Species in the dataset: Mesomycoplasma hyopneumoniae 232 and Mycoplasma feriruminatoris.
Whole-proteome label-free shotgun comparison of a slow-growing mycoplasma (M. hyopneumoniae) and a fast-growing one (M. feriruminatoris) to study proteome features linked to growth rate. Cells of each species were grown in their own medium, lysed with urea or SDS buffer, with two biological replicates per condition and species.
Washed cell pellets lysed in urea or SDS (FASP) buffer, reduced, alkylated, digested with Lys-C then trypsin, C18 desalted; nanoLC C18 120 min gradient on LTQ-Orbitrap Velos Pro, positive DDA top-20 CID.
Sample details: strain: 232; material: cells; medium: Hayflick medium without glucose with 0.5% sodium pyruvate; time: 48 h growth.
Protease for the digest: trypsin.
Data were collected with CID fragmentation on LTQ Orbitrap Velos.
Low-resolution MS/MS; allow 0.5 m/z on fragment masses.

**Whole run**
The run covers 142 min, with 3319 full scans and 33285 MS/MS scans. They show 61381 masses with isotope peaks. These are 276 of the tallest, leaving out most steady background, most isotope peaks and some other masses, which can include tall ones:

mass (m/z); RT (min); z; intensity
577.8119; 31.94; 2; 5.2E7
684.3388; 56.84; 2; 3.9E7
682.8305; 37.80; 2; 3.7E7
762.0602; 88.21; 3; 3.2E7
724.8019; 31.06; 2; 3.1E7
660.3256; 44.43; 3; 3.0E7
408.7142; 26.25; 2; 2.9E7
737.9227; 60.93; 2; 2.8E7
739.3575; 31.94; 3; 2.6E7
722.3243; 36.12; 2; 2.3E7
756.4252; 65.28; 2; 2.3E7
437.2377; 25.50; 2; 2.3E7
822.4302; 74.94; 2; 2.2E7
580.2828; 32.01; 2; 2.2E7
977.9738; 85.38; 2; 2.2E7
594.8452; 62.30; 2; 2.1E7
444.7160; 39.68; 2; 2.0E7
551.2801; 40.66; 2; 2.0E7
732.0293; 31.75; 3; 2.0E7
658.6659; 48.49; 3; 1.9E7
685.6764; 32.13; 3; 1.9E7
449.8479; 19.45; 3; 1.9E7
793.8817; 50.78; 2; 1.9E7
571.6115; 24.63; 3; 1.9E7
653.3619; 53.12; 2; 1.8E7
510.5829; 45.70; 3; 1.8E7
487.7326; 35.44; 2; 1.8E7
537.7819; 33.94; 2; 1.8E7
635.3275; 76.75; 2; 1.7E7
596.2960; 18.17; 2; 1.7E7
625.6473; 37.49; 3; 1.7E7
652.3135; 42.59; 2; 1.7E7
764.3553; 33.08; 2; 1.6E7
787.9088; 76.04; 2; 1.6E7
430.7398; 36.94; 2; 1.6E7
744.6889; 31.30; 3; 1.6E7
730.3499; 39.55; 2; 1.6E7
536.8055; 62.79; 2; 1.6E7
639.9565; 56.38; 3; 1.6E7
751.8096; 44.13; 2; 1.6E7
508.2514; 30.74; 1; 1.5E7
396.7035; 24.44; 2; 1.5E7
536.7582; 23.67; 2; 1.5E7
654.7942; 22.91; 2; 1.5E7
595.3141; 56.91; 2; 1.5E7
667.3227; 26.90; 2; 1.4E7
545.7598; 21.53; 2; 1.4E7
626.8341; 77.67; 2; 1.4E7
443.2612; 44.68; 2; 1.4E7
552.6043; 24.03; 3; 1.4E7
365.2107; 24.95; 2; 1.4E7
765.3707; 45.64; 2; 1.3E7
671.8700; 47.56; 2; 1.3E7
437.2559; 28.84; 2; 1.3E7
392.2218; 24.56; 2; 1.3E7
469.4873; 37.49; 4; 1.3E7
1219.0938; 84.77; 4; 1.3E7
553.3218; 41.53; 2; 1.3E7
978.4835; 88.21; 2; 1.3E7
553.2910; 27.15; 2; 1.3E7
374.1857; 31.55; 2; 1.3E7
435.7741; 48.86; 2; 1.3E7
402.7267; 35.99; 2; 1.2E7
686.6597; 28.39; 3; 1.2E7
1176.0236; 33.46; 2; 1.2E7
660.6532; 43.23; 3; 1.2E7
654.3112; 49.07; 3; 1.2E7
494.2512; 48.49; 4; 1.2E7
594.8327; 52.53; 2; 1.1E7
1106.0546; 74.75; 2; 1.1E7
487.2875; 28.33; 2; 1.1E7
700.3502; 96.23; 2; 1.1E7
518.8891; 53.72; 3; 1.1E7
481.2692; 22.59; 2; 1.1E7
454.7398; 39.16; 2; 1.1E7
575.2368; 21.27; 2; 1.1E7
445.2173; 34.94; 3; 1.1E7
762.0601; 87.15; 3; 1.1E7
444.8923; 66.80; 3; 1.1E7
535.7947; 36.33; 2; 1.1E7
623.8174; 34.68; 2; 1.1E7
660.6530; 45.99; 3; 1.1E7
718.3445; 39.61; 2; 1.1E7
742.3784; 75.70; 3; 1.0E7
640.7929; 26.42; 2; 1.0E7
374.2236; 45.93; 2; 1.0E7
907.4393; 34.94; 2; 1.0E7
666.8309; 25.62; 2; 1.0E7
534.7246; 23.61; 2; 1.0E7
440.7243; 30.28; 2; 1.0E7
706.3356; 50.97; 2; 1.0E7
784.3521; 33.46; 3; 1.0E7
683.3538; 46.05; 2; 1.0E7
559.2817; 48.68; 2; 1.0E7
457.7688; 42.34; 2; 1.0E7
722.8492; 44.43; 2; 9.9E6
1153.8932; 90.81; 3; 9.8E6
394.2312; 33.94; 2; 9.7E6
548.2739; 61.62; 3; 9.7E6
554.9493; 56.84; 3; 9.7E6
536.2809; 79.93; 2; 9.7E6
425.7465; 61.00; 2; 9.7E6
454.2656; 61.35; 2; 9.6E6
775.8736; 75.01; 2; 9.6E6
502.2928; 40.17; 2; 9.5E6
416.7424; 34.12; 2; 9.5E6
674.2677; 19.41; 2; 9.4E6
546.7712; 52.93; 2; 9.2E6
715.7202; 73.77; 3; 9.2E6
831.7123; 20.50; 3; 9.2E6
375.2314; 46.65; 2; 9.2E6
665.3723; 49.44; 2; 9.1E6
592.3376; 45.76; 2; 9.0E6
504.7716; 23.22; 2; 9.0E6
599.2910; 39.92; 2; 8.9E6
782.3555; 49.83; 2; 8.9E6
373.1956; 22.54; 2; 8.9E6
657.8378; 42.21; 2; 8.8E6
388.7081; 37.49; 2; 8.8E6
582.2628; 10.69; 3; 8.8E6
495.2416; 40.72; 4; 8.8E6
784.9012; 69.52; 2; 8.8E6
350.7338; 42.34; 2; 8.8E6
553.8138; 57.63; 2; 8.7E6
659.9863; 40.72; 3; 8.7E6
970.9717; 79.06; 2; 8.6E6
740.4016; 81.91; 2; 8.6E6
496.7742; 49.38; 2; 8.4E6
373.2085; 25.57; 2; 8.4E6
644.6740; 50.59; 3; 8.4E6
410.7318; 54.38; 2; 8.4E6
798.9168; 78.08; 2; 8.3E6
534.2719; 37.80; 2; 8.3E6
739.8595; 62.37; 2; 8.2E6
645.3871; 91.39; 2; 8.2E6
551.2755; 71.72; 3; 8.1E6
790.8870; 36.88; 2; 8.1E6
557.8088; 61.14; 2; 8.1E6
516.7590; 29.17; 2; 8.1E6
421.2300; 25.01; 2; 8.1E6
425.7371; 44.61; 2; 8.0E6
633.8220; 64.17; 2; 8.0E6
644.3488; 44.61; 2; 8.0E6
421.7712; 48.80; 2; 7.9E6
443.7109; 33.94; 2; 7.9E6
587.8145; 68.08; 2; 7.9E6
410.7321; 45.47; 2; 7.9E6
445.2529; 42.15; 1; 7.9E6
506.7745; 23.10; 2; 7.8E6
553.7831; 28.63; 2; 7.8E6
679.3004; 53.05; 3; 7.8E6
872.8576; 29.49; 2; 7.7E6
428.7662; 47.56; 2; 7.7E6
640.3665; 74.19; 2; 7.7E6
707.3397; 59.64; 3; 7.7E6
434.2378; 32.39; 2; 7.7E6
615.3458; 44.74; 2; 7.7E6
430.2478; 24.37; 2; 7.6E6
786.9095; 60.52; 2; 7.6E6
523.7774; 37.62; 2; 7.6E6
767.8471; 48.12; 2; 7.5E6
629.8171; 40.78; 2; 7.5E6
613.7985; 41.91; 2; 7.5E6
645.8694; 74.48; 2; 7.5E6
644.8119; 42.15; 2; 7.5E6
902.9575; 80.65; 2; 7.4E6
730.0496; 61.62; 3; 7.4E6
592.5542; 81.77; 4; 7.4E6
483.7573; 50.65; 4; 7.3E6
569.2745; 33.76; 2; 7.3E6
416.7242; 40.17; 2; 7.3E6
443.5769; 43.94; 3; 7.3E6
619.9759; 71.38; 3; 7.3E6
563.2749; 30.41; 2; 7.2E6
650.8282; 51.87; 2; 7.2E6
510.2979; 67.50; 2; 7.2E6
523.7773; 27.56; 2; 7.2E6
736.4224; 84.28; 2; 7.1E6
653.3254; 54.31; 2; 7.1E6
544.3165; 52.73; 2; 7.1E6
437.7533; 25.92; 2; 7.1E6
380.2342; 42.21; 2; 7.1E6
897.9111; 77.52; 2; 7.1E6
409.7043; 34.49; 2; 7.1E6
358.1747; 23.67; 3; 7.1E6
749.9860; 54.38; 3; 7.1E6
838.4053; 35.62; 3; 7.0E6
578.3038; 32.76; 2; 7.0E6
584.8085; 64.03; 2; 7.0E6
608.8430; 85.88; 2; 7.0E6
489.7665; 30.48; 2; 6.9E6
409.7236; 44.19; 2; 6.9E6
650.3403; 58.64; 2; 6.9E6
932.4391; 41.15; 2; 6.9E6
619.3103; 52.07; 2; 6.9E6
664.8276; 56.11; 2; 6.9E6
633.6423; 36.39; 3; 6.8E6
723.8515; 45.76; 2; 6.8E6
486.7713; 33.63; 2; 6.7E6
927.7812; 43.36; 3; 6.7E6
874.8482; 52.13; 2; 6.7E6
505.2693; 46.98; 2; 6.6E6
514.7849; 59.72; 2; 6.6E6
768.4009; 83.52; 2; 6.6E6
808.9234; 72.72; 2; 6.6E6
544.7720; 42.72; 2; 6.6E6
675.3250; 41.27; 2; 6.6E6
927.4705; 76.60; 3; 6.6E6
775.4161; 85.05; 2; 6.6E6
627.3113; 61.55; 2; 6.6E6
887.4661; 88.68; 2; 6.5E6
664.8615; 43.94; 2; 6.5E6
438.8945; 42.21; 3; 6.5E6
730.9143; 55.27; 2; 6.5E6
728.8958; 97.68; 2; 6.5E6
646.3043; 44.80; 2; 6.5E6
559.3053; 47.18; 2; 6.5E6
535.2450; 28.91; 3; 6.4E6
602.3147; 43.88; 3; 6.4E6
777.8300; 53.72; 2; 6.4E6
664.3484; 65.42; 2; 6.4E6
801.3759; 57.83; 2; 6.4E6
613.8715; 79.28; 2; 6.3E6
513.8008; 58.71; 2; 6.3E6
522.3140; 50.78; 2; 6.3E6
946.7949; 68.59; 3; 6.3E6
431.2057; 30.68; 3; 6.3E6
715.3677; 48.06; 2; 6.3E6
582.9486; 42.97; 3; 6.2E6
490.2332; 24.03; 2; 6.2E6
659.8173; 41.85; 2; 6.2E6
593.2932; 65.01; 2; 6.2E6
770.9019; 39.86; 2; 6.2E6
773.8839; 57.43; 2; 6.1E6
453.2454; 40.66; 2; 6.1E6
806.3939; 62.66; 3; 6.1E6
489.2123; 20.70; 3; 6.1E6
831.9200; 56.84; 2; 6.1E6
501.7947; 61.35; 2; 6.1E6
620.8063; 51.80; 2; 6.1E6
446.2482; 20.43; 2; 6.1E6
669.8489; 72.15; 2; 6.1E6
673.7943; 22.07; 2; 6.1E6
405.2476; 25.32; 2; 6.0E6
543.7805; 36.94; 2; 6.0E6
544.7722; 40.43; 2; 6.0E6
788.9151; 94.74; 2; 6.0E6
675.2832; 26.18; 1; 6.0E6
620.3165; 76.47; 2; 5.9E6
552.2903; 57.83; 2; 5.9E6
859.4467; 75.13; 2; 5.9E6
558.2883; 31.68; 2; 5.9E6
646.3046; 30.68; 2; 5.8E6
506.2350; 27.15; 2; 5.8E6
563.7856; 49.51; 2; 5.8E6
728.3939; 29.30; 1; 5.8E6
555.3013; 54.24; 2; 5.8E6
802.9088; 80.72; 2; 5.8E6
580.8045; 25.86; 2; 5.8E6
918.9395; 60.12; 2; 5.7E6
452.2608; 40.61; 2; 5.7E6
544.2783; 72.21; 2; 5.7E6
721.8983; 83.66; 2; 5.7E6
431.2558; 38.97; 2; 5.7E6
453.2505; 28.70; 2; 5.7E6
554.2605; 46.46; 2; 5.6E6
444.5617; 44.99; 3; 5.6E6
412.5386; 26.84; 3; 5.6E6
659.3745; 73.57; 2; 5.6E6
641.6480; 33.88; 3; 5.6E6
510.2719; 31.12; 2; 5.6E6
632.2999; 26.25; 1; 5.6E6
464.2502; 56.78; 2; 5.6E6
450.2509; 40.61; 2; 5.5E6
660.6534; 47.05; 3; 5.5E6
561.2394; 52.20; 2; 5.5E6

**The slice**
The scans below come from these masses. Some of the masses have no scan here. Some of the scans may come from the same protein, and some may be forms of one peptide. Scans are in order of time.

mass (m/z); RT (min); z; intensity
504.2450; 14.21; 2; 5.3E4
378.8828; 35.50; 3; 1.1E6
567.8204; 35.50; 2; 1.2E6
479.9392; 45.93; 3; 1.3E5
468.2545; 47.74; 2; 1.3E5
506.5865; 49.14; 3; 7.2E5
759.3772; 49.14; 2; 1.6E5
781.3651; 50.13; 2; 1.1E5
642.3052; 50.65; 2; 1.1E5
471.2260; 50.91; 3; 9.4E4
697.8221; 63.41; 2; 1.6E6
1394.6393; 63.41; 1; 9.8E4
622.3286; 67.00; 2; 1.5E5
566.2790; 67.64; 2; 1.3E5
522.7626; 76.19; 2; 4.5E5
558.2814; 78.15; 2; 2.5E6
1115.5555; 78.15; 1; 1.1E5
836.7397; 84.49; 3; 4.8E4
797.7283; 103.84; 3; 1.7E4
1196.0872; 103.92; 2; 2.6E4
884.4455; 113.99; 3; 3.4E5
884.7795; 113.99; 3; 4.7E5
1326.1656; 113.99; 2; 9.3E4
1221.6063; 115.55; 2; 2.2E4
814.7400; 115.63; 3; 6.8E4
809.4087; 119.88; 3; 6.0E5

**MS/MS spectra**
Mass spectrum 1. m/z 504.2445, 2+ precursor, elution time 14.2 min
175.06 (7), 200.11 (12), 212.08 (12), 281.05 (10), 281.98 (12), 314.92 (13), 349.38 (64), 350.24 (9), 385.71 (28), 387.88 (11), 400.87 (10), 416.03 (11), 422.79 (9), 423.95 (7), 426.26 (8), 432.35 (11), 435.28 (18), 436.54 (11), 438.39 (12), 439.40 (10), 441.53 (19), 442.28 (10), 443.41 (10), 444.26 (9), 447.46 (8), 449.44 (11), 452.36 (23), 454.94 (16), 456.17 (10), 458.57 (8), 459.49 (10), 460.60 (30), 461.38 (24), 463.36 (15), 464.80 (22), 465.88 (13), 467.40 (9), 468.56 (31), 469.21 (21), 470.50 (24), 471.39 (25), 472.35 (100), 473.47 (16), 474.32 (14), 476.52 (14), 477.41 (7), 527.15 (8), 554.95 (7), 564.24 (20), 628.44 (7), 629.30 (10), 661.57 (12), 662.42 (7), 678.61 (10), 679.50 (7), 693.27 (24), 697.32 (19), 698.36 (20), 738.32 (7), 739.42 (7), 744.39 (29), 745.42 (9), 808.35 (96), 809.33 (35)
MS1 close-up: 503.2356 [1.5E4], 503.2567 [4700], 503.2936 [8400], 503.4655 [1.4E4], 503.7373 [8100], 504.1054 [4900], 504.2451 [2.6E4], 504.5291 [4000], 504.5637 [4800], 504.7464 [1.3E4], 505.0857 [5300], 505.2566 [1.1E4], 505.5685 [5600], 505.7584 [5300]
Assignment: AKDEEM[+15.9949]IR, 99%
Labelled peaks:
ion	m/z
y1	175.06
b2	200.11
b4-H2O	426.26
y3	435.28
y7++	468.56
y4	564.24
y5	693.27
y6	808.35
y6 isotope	809.33

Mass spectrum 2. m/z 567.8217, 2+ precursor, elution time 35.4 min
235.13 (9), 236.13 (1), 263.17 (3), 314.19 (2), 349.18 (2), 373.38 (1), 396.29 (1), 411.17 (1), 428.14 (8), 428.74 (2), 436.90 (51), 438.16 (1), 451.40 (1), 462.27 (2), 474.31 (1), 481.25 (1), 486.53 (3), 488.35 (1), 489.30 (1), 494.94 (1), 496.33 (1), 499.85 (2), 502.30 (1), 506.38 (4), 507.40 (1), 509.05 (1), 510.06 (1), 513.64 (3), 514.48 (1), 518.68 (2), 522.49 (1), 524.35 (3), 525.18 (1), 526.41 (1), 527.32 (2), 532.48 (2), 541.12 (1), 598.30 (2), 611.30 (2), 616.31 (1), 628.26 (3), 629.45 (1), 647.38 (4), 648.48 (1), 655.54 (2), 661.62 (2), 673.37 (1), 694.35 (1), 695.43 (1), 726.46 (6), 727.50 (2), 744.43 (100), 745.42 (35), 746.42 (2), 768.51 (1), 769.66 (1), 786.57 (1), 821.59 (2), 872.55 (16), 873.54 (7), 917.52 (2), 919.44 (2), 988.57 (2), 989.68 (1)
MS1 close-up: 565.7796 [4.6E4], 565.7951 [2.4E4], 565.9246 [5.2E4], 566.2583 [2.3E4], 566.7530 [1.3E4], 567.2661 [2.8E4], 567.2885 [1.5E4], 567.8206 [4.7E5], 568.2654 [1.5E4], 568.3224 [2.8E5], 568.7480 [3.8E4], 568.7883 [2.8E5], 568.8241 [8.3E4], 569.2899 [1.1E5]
Assignment: YVKPGQIMAK, 99%
Labelled peaks:
ion	m/z
a2	235.13
b2	263.17
y8++	436.90
y4	462.27
y9++	486.53
y6	647.38
y6 isotope	648.48
y7-H2O	726.46
y7	744.43
y7 isotope	745.42
y8	872.55
y8 isotope	873.54
b9	988.57
b9 isotope	989.68

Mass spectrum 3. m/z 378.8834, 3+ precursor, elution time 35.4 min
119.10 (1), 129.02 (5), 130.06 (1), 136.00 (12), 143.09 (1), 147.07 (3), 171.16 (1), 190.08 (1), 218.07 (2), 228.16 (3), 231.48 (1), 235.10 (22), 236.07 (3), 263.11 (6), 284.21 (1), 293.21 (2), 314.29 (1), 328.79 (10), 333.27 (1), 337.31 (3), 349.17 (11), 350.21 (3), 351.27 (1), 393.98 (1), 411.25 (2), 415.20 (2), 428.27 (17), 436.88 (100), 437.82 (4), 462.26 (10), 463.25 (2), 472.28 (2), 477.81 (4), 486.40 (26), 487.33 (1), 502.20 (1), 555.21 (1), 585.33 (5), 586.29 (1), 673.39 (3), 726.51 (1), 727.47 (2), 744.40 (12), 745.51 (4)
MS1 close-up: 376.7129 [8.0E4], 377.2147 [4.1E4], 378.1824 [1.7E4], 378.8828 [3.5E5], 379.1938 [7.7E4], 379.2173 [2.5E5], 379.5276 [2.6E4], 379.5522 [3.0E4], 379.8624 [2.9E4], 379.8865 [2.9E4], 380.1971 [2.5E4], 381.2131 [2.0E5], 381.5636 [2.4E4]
The same neutral mass as scan 2, in a different charge state and at about the same time. Shared peaks include scan 2's b2, y4, y7, y8++ and y9++.
Assignment: YVKPGQIMAK, 99%
Labelled peaks:
ion	m/z
y1-H2O	129.02
immonium Y	136.00
y1	147.07
y2	218.07
a2	235.10
b2	263.11
b6++	337.31
y3	349.17
y3 isotope	350.21
y8++	436.88
y4	462.26
y4 isotope	463.25
y9++	486.40
b6	673.39
y7	744.40
y7 isotope	745.51

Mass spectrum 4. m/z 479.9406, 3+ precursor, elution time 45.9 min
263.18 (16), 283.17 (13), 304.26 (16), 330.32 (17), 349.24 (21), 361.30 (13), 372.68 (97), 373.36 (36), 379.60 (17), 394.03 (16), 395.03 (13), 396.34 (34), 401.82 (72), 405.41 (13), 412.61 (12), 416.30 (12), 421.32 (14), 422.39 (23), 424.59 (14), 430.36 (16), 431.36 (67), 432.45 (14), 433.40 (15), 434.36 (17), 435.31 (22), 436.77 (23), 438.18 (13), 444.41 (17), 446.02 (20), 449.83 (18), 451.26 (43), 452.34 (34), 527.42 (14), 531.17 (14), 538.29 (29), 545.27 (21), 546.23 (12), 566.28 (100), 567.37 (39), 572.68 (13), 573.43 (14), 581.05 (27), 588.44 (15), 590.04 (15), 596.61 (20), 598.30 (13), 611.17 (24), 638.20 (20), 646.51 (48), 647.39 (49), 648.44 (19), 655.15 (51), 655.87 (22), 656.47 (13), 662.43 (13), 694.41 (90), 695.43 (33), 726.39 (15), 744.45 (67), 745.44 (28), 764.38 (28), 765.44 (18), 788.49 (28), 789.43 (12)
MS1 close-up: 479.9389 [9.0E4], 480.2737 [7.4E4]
Relative to scan 2, this peptide measures about 303.17 Da heavier. The peaks in common include that scan's y6, y7 and y8++. Moved by the same mass: scan 2's b2 to 566.28 (b4 here).
Assignment: FRYVKPGQIMAK, 99%
Labelled peaks:
ion	m/z
b2	304.26
y3	349.24
y7++	372.68
b6++	396.34
b11+++ or y11+++	431.36
y8++	436.77
b9++	545.27
b4	566.28
b4 isotope	567.37
b10++	611.17
y6	647.39
y6 isotope	648.44
b5	694.41
b5 isotope	695.43
y7	744.45
y7 isotope	745.44

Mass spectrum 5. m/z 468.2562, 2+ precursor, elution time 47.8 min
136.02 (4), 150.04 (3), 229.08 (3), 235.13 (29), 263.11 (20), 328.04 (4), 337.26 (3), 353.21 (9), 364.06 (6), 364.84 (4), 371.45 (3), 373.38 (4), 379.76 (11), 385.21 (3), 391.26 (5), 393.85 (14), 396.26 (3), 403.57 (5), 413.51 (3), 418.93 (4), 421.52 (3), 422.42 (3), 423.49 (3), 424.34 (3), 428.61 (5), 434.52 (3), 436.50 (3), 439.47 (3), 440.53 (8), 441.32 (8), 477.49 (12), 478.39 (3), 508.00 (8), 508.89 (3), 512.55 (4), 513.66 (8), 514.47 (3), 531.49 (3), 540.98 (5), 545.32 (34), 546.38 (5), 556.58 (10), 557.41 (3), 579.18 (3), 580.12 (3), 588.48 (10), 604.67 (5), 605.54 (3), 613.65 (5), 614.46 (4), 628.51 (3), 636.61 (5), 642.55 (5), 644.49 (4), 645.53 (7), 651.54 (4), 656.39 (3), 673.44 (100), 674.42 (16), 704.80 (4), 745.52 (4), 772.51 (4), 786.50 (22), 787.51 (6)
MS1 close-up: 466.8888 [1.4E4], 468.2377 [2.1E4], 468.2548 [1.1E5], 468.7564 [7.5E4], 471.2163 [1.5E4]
Assignment: YVKPGQIM, 95%
Labelled peaks:
ion	m/z
y1	150.04
a2	235.13
y2 or b2	263.11
b7++	393.85
y5	545.32
y5 isotope	546.38
y6	673.44
y6 isotope	674.42
y7	772.51
b7	786.50
b7 isotope	787.51

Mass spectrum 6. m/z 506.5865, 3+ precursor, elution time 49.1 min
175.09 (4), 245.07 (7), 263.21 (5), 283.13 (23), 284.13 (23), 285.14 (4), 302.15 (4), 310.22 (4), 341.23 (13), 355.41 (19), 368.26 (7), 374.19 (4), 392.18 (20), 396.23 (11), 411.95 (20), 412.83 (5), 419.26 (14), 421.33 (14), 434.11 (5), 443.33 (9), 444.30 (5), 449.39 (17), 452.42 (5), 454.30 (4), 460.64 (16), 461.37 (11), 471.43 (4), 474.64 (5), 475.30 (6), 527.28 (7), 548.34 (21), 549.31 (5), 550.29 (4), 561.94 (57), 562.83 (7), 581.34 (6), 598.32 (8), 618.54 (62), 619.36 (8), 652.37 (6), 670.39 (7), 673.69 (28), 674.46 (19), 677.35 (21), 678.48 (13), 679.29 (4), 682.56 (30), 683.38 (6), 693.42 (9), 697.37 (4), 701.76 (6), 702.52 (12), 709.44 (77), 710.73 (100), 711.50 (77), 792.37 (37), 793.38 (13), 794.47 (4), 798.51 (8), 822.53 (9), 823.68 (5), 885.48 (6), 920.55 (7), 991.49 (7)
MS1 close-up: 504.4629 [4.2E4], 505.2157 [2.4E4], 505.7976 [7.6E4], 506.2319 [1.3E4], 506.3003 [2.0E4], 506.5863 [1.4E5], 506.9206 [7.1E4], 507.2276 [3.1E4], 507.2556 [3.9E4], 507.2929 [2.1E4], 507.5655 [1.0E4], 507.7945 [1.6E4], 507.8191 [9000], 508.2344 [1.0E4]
Assignment: PGQIMAKDEEMIR, 99%
Labelled peaks:
ion	m/z
y1	175.09
b3	283.13
a4	368.26
b4	396.23
y3	419.26
b8++	421.33
y7++	460.64
b5	527.28
y4	548.34
y4 isotope	549.31
y9++	561.94
b6	598.32
y10++	618.54
y5	677.35
y11++	682.56
y12++	710.73
y6	792.37
y6 isotope	793.38
y7	920.55
y8	991.49

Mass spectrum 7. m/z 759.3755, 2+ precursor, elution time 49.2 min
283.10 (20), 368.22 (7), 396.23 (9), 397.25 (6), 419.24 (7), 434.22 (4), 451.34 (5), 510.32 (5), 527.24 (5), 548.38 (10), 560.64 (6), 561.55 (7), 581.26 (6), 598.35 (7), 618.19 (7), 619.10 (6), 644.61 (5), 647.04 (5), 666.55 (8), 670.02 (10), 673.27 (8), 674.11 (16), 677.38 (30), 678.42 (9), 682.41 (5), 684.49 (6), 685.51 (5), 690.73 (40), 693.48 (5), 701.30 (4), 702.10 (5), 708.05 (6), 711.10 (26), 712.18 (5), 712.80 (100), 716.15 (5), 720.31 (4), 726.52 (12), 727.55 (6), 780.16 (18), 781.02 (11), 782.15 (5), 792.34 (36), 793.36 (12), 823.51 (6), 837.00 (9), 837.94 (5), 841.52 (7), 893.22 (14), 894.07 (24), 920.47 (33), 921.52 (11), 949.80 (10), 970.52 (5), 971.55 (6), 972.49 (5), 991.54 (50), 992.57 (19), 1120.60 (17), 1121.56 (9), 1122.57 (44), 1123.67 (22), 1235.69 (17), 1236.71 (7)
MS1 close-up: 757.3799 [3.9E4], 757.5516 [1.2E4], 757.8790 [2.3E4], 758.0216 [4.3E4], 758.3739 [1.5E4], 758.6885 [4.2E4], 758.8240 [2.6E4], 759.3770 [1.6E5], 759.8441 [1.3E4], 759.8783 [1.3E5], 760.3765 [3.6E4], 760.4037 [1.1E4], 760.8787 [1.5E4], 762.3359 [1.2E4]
The same neutral mass as scan 6, in a different charge state and at about the same time. Recurring here: scan 6's y3, y4, y5, y6, y7, y8, y11++ and y12++.
Assignment: PGQIMAKDEEMIR, 99%
Labelled peaks:
ion	m/z
b3	283.10
a4	368.22
b4	396.23
y3	419.24
b5-NH3	510.32
b5	527.24
y4	548.38
b6-NH3	581.26
b6	598.35
y5	677.38
y5 isotope	678.42
y11++	682.41
y12++	711.10
b7	726.52
b7 isotope	727.55
y6	792.34
y6 isotope	793.36
b8-H2O	823.51
b8	841.52
y7	920.47
y7 isotope	921.52
b9	970.52
y8	991.54
y8 isotope	992.57
y9	1122.57
y9 isotope	1123.67
y10	1235.69
y10 isotope	1236.71

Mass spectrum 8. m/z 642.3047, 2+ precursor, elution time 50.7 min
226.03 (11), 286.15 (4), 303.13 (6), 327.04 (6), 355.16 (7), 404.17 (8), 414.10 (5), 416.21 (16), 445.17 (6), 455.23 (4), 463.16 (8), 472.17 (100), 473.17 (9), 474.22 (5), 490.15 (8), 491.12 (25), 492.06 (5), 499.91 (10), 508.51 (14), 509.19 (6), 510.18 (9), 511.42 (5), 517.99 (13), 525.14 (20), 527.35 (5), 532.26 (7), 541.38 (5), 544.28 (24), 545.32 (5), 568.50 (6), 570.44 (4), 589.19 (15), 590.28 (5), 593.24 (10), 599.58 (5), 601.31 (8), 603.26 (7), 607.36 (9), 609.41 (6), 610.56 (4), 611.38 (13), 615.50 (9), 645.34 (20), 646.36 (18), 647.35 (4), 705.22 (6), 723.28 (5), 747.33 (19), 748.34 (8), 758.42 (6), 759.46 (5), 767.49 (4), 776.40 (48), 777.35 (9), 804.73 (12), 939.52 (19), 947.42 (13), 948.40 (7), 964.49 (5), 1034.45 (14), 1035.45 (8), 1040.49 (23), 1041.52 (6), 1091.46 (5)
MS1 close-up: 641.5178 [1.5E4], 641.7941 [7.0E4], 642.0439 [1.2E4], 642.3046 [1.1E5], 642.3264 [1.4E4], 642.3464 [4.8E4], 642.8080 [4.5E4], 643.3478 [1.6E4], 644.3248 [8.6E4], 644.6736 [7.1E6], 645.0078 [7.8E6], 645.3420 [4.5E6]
Assignment: QDTYMTQLQR, 99%
Labelled peaks:
ion	m/z
b2-H2O	226.03
y2-NH3	286.15
y2	303.13
b3-H2O	327.04
y3	416.21
b4-H2O	490.15
b4-NH3	491.12
b4-NH3 isotope	492.06
y4-NH3	527.35
y4	544.28
y4 isotope	545.32
y5	645.34
b6-NH3	723.28
y6-H2O	758.42
y6	776.40
y6 isotope	777.35
y7	939.52
b8-NH3	964.49
y8	1040.49
y8 isotope	1041.52
b9-H2O	1091.46

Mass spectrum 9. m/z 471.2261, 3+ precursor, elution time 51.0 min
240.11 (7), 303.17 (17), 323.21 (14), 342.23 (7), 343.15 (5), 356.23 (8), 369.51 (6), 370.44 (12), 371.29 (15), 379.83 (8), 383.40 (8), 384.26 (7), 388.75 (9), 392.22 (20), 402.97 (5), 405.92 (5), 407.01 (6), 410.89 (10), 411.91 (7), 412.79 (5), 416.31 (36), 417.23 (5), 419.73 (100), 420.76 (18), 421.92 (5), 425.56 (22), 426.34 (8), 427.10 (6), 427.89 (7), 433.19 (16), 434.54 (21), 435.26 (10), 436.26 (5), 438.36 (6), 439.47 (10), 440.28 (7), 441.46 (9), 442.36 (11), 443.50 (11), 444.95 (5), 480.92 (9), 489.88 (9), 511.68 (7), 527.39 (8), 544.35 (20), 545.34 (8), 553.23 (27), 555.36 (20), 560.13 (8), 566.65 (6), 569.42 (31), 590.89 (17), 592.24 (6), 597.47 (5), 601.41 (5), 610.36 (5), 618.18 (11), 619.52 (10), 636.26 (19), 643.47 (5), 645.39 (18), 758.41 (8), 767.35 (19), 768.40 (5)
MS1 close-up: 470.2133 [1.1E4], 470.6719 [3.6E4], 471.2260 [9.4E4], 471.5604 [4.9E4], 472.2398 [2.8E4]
Relative to scan 8, the neutral mass is about 128.06 Da heavier. Recurring here: scan 8's y2, y3, y4 and y5.
Assignment: QQDTYMTQLQR, 99%
Labelled peaks:
ion	m/z
b2-NH3	240.11
y2	303.17
y5++	323.21
y6++	388.75
y3	416.31
y3 isotope	417.23
b8-H2O++	489.88
y4	544.35
y4 isotope	545.34
b9++	555.36
y9-H2O++	569.42
b10++	619.52
b5	636.26
y5	645.39
b6	767.35
b6 isotope	768.40

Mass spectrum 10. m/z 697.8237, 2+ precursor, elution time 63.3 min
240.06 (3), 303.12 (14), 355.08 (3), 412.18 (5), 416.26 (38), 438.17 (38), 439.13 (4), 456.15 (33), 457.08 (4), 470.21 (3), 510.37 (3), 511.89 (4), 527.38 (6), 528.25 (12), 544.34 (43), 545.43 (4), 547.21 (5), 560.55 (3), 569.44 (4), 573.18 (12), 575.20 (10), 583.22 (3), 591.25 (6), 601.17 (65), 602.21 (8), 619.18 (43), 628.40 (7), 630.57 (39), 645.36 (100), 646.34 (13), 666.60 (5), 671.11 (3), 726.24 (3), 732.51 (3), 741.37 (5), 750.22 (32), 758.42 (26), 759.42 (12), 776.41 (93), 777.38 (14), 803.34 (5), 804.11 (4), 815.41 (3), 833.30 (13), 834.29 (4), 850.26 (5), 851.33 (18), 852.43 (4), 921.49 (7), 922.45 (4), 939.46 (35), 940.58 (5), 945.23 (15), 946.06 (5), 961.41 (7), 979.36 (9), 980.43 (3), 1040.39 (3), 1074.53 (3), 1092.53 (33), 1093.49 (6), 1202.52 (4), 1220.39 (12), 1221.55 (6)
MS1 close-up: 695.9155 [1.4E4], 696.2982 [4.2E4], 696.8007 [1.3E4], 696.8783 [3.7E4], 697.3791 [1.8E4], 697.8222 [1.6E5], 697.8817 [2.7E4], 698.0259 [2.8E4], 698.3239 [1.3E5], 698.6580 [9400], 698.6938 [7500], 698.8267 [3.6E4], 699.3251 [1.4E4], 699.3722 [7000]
Compared with scan 9, the neutral mass is about 17.02 Da lighter. Recurring here: scan 9's y2, y3, y4 and y5. Shifted by that mass: that scan's b5 to 619.18, b6 to 750.22.
Assignment: [-17.0265]-QQDTYMTQLQR, 99%
Labelled peaks:
ion	m/z
b2	240.06
y2	303.12
b3	355.08
y3	416.26
b4-H2O	438.17
b4	456.15
b4 isotope	457.08
y7++	470.21
y4-NH3	527.38
y4	544.34
y4 isotope	545.43
a5	591.25
b5-H2O	601.17
b5	619.18
y5-NH3	628.40
y5	645.36
y5 isotope	646.34
b6	750.22
y6-H2O	758.42
y6	776.41
y6 isotope	777.38
b7-H2O	833.30
b7	851.33
b7 isotope	852.43
y7-H2O	921.49
y7	939.46
y7 isotope	940.58
b8-H2O	961.41
b8	979.36
b8 isotope	980.43
b9-H2O	1074.53
b9	1092.53
b9 isotope	1093.49
b10-H2O	1202.52
b10	1220.39
b10 isotope	1221.55

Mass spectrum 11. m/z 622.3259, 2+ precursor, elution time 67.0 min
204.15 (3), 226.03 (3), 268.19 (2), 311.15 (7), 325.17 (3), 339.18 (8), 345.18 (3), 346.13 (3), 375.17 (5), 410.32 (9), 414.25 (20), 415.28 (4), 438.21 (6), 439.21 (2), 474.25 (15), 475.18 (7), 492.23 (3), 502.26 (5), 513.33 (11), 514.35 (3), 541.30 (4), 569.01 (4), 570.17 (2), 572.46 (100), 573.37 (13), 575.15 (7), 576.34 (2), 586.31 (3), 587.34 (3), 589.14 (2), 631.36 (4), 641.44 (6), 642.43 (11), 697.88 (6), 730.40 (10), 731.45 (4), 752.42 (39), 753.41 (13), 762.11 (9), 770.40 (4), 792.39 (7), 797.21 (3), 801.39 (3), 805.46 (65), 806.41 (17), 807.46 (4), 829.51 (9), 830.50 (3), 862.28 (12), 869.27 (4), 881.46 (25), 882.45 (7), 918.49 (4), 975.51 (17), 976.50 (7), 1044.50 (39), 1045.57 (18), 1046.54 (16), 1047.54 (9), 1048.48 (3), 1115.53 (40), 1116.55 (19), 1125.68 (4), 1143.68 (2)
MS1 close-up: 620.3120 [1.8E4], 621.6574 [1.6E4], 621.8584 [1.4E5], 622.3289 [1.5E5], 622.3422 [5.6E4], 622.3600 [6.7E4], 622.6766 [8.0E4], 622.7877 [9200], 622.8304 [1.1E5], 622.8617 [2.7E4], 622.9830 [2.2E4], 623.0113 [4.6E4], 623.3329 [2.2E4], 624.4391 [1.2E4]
Assignment: KAYEFMVLSR, 90%
Labelled peaks:
ion	m/z
b3-H2O	345.18
y3	375.17
y4 or b4-H2O	474.25
b4	492.23
y5-H2O	587.34
y6	752.42
y6 isotope	753.41
b6	770.40
b7	869.27
y7	881.46
y7 isotope	882.45
y8	1044.50
y8 isotope	1045.57
y9	1115.53
y9 isotope	1116.55

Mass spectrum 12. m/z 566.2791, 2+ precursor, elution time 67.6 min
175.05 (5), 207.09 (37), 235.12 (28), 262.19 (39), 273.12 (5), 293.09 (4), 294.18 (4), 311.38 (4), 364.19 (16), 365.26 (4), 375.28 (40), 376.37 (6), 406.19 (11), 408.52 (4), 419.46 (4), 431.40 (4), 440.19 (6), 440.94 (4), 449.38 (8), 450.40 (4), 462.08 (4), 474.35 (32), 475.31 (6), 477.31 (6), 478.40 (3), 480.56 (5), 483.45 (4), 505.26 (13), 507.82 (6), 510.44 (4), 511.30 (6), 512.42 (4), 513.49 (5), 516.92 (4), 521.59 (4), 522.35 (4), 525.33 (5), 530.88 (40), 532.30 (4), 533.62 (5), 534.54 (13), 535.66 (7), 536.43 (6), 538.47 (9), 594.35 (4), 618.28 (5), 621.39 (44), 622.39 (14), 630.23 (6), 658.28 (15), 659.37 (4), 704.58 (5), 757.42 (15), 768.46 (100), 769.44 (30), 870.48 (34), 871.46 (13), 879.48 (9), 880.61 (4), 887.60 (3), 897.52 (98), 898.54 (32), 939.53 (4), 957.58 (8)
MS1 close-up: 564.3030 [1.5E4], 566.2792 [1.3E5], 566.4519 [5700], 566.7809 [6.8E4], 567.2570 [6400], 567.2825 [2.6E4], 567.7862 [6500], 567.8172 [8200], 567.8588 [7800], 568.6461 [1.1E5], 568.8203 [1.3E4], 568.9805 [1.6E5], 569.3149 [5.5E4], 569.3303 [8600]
Relative to scan 11, this peptide measures about 112.09 Da lighter. Shared peaks include that scan's y3. Shifted by that mass: that scan's b6 to 658.28 (b5 here), b7 to 757.42 (b6 here).
Assignment: AYEFM[+15.9949]VLSR, 99%
Labelled peaks:
ion	m/z
y1	175.05
a2	207.09
b2	235.12
y2	262.19
b3	364.19
b3 isotope	365.26
y3	375.28
y3 isotope	376.37
y4	474.35
y4 isotope	475.31
b4	511.30
y8++	530.88
y5	621.39
y5 isotope	622.39
b5	658.28
b5 isotope	659.37
b6	757.42
y6	768.46
y6 isotope	769.44
b7	870.48
b7 isotope	871.46
y7-H2O	879.48
y7-H2O isotope	880.61
y7	897.52
y7 isotope	898.54
b8-H2O	939.53
b8	957.58

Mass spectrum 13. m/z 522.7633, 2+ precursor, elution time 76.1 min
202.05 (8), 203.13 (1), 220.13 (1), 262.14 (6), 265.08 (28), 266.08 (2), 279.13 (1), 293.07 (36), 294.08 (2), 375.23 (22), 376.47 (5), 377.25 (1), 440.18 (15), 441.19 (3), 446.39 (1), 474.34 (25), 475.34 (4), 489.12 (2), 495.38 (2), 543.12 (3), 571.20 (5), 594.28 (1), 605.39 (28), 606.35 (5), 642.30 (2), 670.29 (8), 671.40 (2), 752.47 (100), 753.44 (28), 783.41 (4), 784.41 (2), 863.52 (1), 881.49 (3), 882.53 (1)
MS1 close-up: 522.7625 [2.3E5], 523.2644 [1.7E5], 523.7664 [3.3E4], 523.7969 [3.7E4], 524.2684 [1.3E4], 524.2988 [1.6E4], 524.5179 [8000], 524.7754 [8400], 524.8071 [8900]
Against scan 11, this peptide measures about 199.13 Da lighter. Shared peaks include that scan's y3, y6 and y7. Moved by the same mass: that scan's b4 to 293.07 (b2 here), b6 to 571.20 (b4 here), b7 to 670.29 (b5 here).
Assignment: YEFMVLSR, 99%
Labelled peaks:
ion	m/z
y2	262.14
a2	265.08
b2	293.07
y3	375.23
b3	440.18
y4	474.34
y4 isotope	475.34
b4	571.20
y5	605.39
y5 isotope	606.35
b5	670.29
b5 isotope	671.40
y6	752.47
y6 isotope	753.44
b6	783.41
b6 isotope	784.41
y7	881.49
y7 isotope	882.53

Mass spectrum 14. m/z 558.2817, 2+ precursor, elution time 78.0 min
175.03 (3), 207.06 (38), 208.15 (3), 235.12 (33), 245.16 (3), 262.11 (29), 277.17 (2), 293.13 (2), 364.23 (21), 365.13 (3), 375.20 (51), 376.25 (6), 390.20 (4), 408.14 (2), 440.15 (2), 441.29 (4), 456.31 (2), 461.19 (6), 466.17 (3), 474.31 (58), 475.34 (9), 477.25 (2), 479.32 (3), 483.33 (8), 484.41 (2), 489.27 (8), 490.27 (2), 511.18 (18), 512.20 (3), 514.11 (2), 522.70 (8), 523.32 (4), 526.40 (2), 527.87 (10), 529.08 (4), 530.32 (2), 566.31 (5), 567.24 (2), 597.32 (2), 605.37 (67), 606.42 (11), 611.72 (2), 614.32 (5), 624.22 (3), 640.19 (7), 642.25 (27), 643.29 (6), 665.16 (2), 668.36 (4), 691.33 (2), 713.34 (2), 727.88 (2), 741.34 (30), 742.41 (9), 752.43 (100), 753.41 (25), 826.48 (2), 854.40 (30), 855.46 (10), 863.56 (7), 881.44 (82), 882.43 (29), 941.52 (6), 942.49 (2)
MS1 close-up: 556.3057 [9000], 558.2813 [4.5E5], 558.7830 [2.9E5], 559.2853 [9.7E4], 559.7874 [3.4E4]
Relative to scan 12, this peptide measures about 15.99 Da lighter. Recurring here: that scan's b2, b3, b4, y1, y2, y3 and y4. Shifted by that mass: scan 12's b5 to 642.25, b6 to 741.34, b7 to 854.40, b8 to 941.52, y5 to 605.37.
Assignment: AYEFMVLSR, 99%
Labelled peaks:
ion	m/z
y1	175.03
a2	207.06
b2	235.12
y2-NH3	245.16
y2	262.11
b3	364.23
b3 isotope	365.13
y3	375.20
y3 isotope	376.25
y7++	441.29
y4-H2O	456.31
y4	474.31
y4 isotope	475.34
b4	511.18
b4 isotope	512.20
y5	605.37
y5 isotope	606.42
b5-H2O	624.22
b5	642.25
b5 isotope	643.29
a6	713.34
b6	741.34
b6 isotope	742.41
y6	752.43
y6 isotope	753.41
b7	854.40
b7 isotope	855.46
y7	881.44
y7 isotope	882.43
b8	941.52
b8 isotope	942.49

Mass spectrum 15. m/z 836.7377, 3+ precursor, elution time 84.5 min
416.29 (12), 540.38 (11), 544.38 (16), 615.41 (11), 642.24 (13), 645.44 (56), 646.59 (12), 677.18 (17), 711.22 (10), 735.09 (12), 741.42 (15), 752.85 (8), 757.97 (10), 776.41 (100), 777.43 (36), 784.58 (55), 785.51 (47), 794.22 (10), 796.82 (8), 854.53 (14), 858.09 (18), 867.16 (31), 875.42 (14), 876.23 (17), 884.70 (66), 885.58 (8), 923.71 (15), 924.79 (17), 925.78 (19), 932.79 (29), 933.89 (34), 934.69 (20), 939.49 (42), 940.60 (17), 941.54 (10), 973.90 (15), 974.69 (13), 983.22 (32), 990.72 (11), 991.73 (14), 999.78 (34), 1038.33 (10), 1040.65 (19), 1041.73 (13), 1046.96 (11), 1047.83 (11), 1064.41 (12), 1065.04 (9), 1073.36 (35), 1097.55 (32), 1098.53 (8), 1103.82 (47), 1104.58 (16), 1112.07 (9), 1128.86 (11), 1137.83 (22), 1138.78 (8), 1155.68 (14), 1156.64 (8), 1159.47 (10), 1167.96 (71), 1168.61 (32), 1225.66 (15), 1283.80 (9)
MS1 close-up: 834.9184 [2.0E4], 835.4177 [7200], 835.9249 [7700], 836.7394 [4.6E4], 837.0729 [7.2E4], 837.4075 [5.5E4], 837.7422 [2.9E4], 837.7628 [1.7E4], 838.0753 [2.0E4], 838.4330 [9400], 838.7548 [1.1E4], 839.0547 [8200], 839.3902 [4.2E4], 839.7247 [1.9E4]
Relative to scan 9, this peptide measures about 1096.53 Da heavier. Shared peaks include scan 9's y3, y4 and y5. Moved by the same mass, divided by the ion's charge: that scan's b9++ to 1103.82 (b18++ here), b10++ to 1167.96 (b19++ here).
Assignment: AYEFMVLSRQQDTYMTQLQR, 99%
Labelled peaks:
ion	m/z
y3	416.29
y4	544.38
b5	642.24
y5	645.44
y5 isotope	646.59
b12++	735.09
b6	741.42
y6	776.41
y6 isotope	777.43
y12++	784.58
b7	854.53
b14-H2O++	858.09
b14++	867.16
y14++	884.70
b15++	932.79
y15++	933.89
y7	939.49
y7 isotope	940.60
b16++	983.22
y16++	999.78
y8	1040.65
y8 isotope	1041.73
b17++	1046.96
y17++	1073.36
b9	1097.55
b9 isotope	1098.53
b18++	1103.82
y18++	1137.83
y9	1155.68
y9 isotope	1156.64
b19++	1167.96
b10	1225.66

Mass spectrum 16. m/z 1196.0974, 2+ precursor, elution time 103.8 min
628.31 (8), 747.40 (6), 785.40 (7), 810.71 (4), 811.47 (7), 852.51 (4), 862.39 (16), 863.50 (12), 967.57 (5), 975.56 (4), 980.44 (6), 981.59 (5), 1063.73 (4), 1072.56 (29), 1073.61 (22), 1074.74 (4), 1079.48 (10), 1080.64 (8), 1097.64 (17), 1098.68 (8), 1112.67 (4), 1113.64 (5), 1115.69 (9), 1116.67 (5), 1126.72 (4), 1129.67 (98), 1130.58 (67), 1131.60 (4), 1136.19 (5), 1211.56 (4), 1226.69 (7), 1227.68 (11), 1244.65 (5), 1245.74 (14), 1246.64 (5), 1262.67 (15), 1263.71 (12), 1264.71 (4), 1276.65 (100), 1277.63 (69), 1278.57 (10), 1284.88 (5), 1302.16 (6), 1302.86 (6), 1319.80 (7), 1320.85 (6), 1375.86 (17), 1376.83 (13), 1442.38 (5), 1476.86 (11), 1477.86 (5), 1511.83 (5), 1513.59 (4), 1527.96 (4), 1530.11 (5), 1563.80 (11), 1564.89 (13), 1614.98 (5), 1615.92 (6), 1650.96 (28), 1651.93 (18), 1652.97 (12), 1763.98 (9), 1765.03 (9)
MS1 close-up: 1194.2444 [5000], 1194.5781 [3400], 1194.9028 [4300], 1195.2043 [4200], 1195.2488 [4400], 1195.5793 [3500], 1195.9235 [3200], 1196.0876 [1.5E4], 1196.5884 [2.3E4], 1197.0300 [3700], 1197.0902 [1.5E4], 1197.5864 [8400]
Assignment: DIDGNLLSSTVFGPIDETNDIR, 90%
Labelled peaks:
ion	m/z
b6	628.31
y6	747.40
b8-NH3	811.47
y7	862.39
y8	975.56
y9	1072.56
y9 isotope	1073.61
b11-H2O	1097.64
y10-NH3	1112.67
b11	1115.69
b11 isotope	1116.67
y10	1129.67
y10 isotope	1130.58
b12-H2O	1244.65
b12-NH3	1245.74
b12-NH3 isotope	1246.64
b12	1262.67
b12 isotope	1263.71
y11	1276.65
y11 isotope	1277.63
b13	1319.80
b13 isotope	1320.85
y12	1375.86
y12 isotope	1376.83
y13	1476.86
y13 isotope	1477.86
b15-H2O	1511.83
y14	1563.80
y14 isotope	1564.89
y15	1650.96
y15 isotope	1651.93
y16	1763.98
y16 isotope	1765.03

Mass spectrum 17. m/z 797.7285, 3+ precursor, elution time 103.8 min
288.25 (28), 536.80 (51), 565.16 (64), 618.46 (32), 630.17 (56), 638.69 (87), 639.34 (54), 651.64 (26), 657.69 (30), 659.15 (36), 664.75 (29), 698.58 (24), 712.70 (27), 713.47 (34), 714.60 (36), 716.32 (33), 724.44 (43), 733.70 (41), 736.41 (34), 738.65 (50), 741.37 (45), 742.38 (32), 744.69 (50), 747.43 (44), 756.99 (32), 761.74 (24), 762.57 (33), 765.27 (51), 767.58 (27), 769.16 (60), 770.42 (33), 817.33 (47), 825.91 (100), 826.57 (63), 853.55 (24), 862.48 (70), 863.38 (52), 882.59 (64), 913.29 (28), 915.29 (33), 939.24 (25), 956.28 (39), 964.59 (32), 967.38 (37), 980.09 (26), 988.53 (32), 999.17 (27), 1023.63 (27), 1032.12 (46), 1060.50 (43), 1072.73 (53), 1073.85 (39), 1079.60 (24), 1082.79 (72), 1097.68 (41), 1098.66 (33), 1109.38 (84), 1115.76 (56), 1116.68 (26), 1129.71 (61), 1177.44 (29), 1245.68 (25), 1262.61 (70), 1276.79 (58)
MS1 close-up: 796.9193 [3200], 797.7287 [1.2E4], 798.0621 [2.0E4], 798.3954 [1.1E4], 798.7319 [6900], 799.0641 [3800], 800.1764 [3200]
Same neutral mass as scan 16, at another charge and at about the same time. Recurring here: scan 16's b11, b12, y6, y7, y9, y10 and y11.
Assignment: DIDGNLLSSTVFGPIDETNDIR, 99%
Labelled peaks:
ion	m/z
y2	288.25
y5	618.46
b13-H2O++	651.64
b7	741.37
y6	747.43
y15++	825.91
y7	862.48
y16++	882.59
y17++	939.24
y9	1072.73
y9 isotope	1073.85
b21++	1109.38
b11	1115.76
b11 isotope	1116.68
y10	1129.71
b12-NH3	1245.68
b12	1262.61
y11	1276.79

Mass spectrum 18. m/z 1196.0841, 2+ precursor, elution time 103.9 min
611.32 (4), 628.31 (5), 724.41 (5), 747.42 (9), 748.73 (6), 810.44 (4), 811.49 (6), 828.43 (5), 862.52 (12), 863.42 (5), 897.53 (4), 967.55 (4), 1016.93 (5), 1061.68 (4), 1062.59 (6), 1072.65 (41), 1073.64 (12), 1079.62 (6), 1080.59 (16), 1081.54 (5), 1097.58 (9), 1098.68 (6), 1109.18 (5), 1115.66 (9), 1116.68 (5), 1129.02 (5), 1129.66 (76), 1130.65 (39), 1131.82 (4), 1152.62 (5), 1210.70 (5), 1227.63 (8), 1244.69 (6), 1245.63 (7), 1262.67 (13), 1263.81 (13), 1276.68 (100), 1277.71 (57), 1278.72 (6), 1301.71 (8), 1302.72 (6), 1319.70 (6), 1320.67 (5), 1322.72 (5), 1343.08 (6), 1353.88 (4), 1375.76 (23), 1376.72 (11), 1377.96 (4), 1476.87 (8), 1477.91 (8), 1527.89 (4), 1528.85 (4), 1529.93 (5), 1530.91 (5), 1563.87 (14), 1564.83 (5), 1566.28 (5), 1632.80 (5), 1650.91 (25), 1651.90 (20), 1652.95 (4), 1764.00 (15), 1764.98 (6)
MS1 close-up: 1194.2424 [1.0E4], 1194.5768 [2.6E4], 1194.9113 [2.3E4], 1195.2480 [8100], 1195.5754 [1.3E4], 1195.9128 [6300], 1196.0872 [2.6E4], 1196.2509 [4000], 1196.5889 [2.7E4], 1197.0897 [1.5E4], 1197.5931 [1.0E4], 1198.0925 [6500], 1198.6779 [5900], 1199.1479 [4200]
Same neutral mass as scan 17, at another charge and at about the same time. The peaks in common include scan 17's b11, b12, y6, y7, y9, y10 and y11.
Assignment: DIDGNLLSSTVFGPIDETNDIR, 99%
Labelled peaks:
ion	m/z
b6-NH3	611.32
b6	628.31
b7-NH3	724.41
y6	747.42
b8-H2O	810.44
b8-NH3	811.49
b8	828.43
y7	862.52
y7 isotope	863.42
b9-H2O	897.53
y9	1072.65
y9 isotope	1073.64
b11-H2O	1097.58
b11	1115.66
b11 isotope	1116.68
y10	1129.66
y10 isotope	1130.65
b12-H2O	1244.69
b12-NH3	1245.63
b12	1262.67
y11	1276.68
y11 isotope	1277.71
b13-H2O	1301.71
b13	1319.70
b13 isotope	1320.67
y12	1375.76
y12 isotope	1376.72
y13	1476.87
y13 isotope	1477.91
b15	1529.93
b15 isotope	1530.91
y14	1563.87
y14 isotope	1564.83
y15-H2O	1632.80
y15	1650.91
y15 isotope	1651.90
y16	1764.00
y16 isotope	1764.98

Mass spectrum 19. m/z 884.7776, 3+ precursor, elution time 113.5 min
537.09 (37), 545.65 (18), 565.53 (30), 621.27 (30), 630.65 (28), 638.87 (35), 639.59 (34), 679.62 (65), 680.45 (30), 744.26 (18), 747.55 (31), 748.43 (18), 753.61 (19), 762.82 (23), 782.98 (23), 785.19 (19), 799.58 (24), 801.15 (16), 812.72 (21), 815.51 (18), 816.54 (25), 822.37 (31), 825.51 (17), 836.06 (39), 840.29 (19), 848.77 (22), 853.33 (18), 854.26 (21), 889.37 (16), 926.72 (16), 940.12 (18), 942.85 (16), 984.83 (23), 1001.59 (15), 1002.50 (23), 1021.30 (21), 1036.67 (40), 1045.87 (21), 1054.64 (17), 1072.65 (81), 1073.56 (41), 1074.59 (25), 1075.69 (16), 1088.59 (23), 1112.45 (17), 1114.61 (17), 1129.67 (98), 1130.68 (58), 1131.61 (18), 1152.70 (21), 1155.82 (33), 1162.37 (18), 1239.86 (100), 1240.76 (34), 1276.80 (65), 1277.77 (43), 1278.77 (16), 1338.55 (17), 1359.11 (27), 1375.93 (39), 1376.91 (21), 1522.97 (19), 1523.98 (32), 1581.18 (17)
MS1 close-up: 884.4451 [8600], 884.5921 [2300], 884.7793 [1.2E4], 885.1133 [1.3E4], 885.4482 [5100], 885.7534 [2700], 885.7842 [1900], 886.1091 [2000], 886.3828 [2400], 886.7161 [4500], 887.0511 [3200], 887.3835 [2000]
Assignment: FLDIDGN[+0.9840]LLSSTVFGPIDETNDIR, 45%; or FLDIDGNLLSSTVFGPIDETN[+0.9840]DIR, 25%
The doubt is over which residue is modified.
Labelled peaks (first sequence):
ion	m/z
y9++	537.09
y10++	565.53
b12-H2O++	630.65
b12++	639.59
y6	747.55
y6 isotope	748.43
b14-H2O++	753.61
b14++	762.82
y9-H2O	1054.64
y9	1072.65
y9 isotope	1073.56
y10	1129.67
y10 isotope	1130.68
b23++	1239.86
y11	1276.80
y12	1375.93
b14	1523.98

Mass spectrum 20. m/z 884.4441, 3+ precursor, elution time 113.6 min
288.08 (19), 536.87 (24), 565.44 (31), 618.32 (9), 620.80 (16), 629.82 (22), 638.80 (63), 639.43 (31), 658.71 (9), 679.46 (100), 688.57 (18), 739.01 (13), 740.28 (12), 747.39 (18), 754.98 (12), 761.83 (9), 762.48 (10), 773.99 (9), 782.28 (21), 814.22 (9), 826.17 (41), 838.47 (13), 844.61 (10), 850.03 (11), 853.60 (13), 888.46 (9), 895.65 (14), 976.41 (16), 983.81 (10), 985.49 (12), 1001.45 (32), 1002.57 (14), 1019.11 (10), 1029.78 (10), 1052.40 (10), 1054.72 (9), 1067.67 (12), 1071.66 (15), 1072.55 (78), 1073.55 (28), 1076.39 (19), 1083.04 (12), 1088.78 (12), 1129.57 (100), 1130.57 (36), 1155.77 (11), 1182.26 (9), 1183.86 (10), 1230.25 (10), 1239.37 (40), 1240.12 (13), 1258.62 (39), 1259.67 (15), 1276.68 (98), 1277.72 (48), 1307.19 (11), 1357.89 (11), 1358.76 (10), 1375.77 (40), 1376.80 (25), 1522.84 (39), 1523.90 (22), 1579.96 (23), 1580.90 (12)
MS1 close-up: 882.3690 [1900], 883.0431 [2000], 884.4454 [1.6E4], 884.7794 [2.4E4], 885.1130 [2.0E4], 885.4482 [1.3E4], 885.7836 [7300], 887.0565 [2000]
Relative to scan 16, the neutral mass is about 260.13 Da heavier. Shared peaks include scan 16's y6, y9, y10 and y11. Shifted by that mass: scan 16's b6 to 888.46 (b8 here), b12 to 1522.84 (b14 here), b13 to 1579.96 (b15 here).
Assignment: FLDIDGNLLSSTVFGPIDETNDIR, 90%
Labelled peaks:
ion	m/z
y9++	536.87
y10++	565.44
y5	618.32
b12++	638.80
b13-H2O++ or y12-H2O++	679.46
y12++ or b13++	688.57
y13++	739.01
y6	747.39
b14++	761.83
y15++	826.17
b8	888.46
b17++	895.65
b9	1001.45
b9 isotope	1002.57
b10-NH3	1071.66
y9	1072.55
y9 isotope	1073.55
y10	1129.57
y10 isotope	1130.57
b23-H2O++	1230.25
b23++	1239.37
y11-H2O or b12-H2O	1258.62
y11	1276.68
y11 isotope	1277.72
y12 or b13	1375.77
b14	1522.84
b14 isotope	1523.90
b15	1579.96
b15 isotope	1580.90

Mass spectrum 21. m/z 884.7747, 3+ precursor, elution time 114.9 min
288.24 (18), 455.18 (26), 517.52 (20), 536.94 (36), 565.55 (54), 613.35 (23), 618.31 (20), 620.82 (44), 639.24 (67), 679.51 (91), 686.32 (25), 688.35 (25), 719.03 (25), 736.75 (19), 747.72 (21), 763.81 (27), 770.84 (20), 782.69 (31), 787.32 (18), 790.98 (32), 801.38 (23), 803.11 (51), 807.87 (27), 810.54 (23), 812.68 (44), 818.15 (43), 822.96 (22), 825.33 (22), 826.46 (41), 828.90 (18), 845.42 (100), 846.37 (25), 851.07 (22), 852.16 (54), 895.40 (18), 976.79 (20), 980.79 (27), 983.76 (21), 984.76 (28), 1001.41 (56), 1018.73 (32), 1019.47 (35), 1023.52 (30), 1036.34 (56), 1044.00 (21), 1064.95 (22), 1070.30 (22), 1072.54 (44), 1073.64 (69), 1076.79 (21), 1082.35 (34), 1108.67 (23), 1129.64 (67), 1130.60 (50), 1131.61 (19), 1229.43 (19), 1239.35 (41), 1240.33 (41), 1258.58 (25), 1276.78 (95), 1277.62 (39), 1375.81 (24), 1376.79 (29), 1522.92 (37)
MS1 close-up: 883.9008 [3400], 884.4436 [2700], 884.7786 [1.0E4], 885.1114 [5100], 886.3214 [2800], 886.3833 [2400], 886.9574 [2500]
Assignment: FLDIDGNLLSSTVFGPIDETN[+0.9840]DIR, 30%
Labelled peaks:
ion	m/z
y2	288.24
b12++	639.24
b13-H2O++	679.51
b13++	688.35
y15++	826.46
b17++	895.40
y8	976.79
y9	1073.64
b12	1276.78
b13	1375.81
y12	1376.79
b14	1522.92

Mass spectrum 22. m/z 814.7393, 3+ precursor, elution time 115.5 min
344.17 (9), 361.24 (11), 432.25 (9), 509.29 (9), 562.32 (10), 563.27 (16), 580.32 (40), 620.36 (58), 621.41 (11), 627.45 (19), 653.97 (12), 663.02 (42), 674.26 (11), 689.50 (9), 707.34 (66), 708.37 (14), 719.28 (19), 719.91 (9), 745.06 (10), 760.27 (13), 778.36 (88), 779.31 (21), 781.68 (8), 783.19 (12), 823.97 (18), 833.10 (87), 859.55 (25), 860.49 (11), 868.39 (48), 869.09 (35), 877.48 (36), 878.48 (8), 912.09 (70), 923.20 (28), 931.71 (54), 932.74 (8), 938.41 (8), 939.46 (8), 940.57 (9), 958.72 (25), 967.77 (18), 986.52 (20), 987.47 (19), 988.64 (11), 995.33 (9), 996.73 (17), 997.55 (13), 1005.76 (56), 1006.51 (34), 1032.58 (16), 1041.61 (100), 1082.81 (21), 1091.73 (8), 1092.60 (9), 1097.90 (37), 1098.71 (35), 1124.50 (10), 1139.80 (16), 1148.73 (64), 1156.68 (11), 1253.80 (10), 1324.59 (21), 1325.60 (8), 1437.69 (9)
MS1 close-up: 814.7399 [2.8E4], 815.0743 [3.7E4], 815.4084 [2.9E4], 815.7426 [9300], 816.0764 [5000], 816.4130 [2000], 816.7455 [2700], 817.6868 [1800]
Assignment: M[+15.9949]LTFAPNFGEEALQVASGMALTK, 99%
Labelled peaks:
ion	m/z
b3-H2O	344.17
y3	361.24
y4	432.25
b4	509.29
b5-H2O	562.32
y5	563.27
b5	580.32
y6	620.36
y6 isotope	621.41
b11++	627.45
b12-H2O++	653.97
b12++	663.02
y7	707.34
y7 isotope	708.37
b13++	719.28
y8	778.36
y8 isotope	779.31
b15-H2O++	823.97
b15++	833.10
b16-H2O++ or y9-H2O	859.55
b16++	868.39
y9	877.48
y9 isotope	878.48
b17++	912.09
b18-H2O++ or y18++	931.71
b8	938.41
b18++	940.57
y19++	967.77
b9	995.33
b19++ or y10	1005.76
y21++	1091.73
b21++	1097.90
b10	1124.50
b22-H2O++ or y22-NH3++	1139.80
b22++	1148.73
b12	1324.59
b12 isotope	1325.60
b13	1437.69

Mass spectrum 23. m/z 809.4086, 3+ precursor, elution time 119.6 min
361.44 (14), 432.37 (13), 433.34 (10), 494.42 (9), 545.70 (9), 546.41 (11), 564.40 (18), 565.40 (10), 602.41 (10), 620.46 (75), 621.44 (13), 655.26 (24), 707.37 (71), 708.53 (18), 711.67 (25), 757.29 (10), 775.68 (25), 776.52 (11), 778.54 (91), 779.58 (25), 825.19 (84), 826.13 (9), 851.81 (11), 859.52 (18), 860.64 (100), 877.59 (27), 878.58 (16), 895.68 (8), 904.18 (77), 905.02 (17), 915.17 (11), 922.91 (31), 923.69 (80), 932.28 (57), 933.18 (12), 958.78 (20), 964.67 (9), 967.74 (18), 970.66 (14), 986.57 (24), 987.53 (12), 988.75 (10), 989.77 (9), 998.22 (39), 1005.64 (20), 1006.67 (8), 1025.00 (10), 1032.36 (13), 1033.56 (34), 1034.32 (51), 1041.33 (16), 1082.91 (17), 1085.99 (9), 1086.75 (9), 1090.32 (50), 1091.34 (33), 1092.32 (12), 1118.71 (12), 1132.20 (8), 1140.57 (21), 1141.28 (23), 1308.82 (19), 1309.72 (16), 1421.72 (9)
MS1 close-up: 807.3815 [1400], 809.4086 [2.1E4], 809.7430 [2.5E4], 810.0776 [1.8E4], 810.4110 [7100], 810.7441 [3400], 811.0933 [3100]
Compared with scan 22, this peptide measures about 15.99 Da lighter. Shared peaks include that scan's y3, y4, y6, y7, y8, y9 and y19++. Shifted by that mass, divided by the ion's charge: scan 22's b5 to 564.40, b12 to 1308.82, b12++ to 655.26, b13 to 1421.72, b13++ to 711.67.
Assignment: MLTFAPNFGEEALQVASGMALTK, 99%
Labelled peaks:
ion	m/z
y3	361.44
y4	432.37
b5-H2O or y5-NH3	546.41
b5	564.40
y6-H2O	602.41
y6	620.46
y6 isotope	621.44
b12++	655.26
y7	707.37
y7 isotope	708.53
b13++	711.67
b14++ or b7	775.68
y8	778.54
y8 isotope	779.58
b15++	825.19
y9-H2O	859.52
b16++	860.64
y9	877.59
y9 isotope	878.58
b17++	904.18
y18++	932.28
y19++	967.74
b19++	998.22
y10	1005.64
y10 isotope	1006.67
b20++	1033.56
y20++	1041.33
b21++	1090.32
y11	1118.71
b22++	1140.57
b12	1308.82
b12 isotope	1309.72
b13	1421.72

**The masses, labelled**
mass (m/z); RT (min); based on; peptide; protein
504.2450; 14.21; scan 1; AKDEEM[+15.9949]IR; pdhA
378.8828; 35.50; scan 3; YVKPGQIMAK; pdhA
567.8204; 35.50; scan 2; YVKPGQIMAK; pdhA
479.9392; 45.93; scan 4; FRYVKPGQIMAK; pdhA
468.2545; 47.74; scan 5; YVKPGQIM; pdhA
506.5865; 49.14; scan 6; PGQIMAKDEEMIR; pdhA
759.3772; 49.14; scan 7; PGQIMAKDEEMIR; pdhA
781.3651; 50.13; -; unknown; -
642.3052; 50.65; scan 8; QDTYMTQLQR; pdhA
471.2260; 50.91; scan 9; QQDTYMTQLQR; pdhA
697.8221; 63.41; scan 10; [-17.0265]-QQDTYMTQLQR; pdhA
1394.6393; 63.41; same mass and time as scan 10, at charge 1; [-17.0265]-QQDTYMTQLQR; pdhA
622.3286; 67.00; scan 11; KAYEFMVLSR; pdhA
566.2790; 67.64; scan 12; AYEFM[+15.9949]VLSR; pdhA
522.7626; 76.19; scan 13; YEFMVLSR; pdhA
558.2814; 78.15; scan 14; AYEFMVLSR; pdhA
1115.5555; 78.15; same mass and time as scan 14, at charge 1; AYEFMVLSR; pdhA
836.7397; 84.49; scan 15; AYEFMVLSRQQDTYMTQLQR; pdhA
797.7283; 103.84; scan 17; DIDGNLLSSTVFGPIDETNDIR; pdhA
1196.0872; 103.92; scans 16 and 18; DIDGNLLSSTVFGPIDETNDIR; pdhA
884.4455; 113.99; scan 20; FLDIDGNLLSSTVFGPIDETNDIR; pdhA
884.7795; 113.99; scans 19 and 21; FLDIDGN[+0.9840]LLSSTVFGPIDETNDIR (only a guess); pdhA, if the peptide is right
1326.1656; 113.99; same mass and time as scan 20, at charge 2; FLDIDGNLLSSTVFGPIDETNDIR; pdhA
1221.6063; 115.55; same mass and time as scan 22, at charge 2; M[+15.9949]LTFAPNFGEEALQVASGMALTK; pdhA
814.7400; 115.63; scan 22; M[+15.9949]LTFAPNFGEEALQVASGMALTK; pdhA
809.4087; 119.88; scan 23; MLTFAPNFGEEALQVASGMALTK; pdhA

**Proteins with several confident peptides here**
- Scans 1, 2, 3, 4, 5, 6, 7, 8, 9, 10, 11, 12, 13, 14, 15, 16, 17, 18, 20, 22 and 23: 14 peptides of Pyruvate dehydrogenase E1 component subunit alpha (pdhA, Q601D7, Mesomycoplasma hyopneumoniae). These scans cover residues 4-45, 53-73 and 77-99 of its 374 residues. Scans 19 and 21 may belong here too.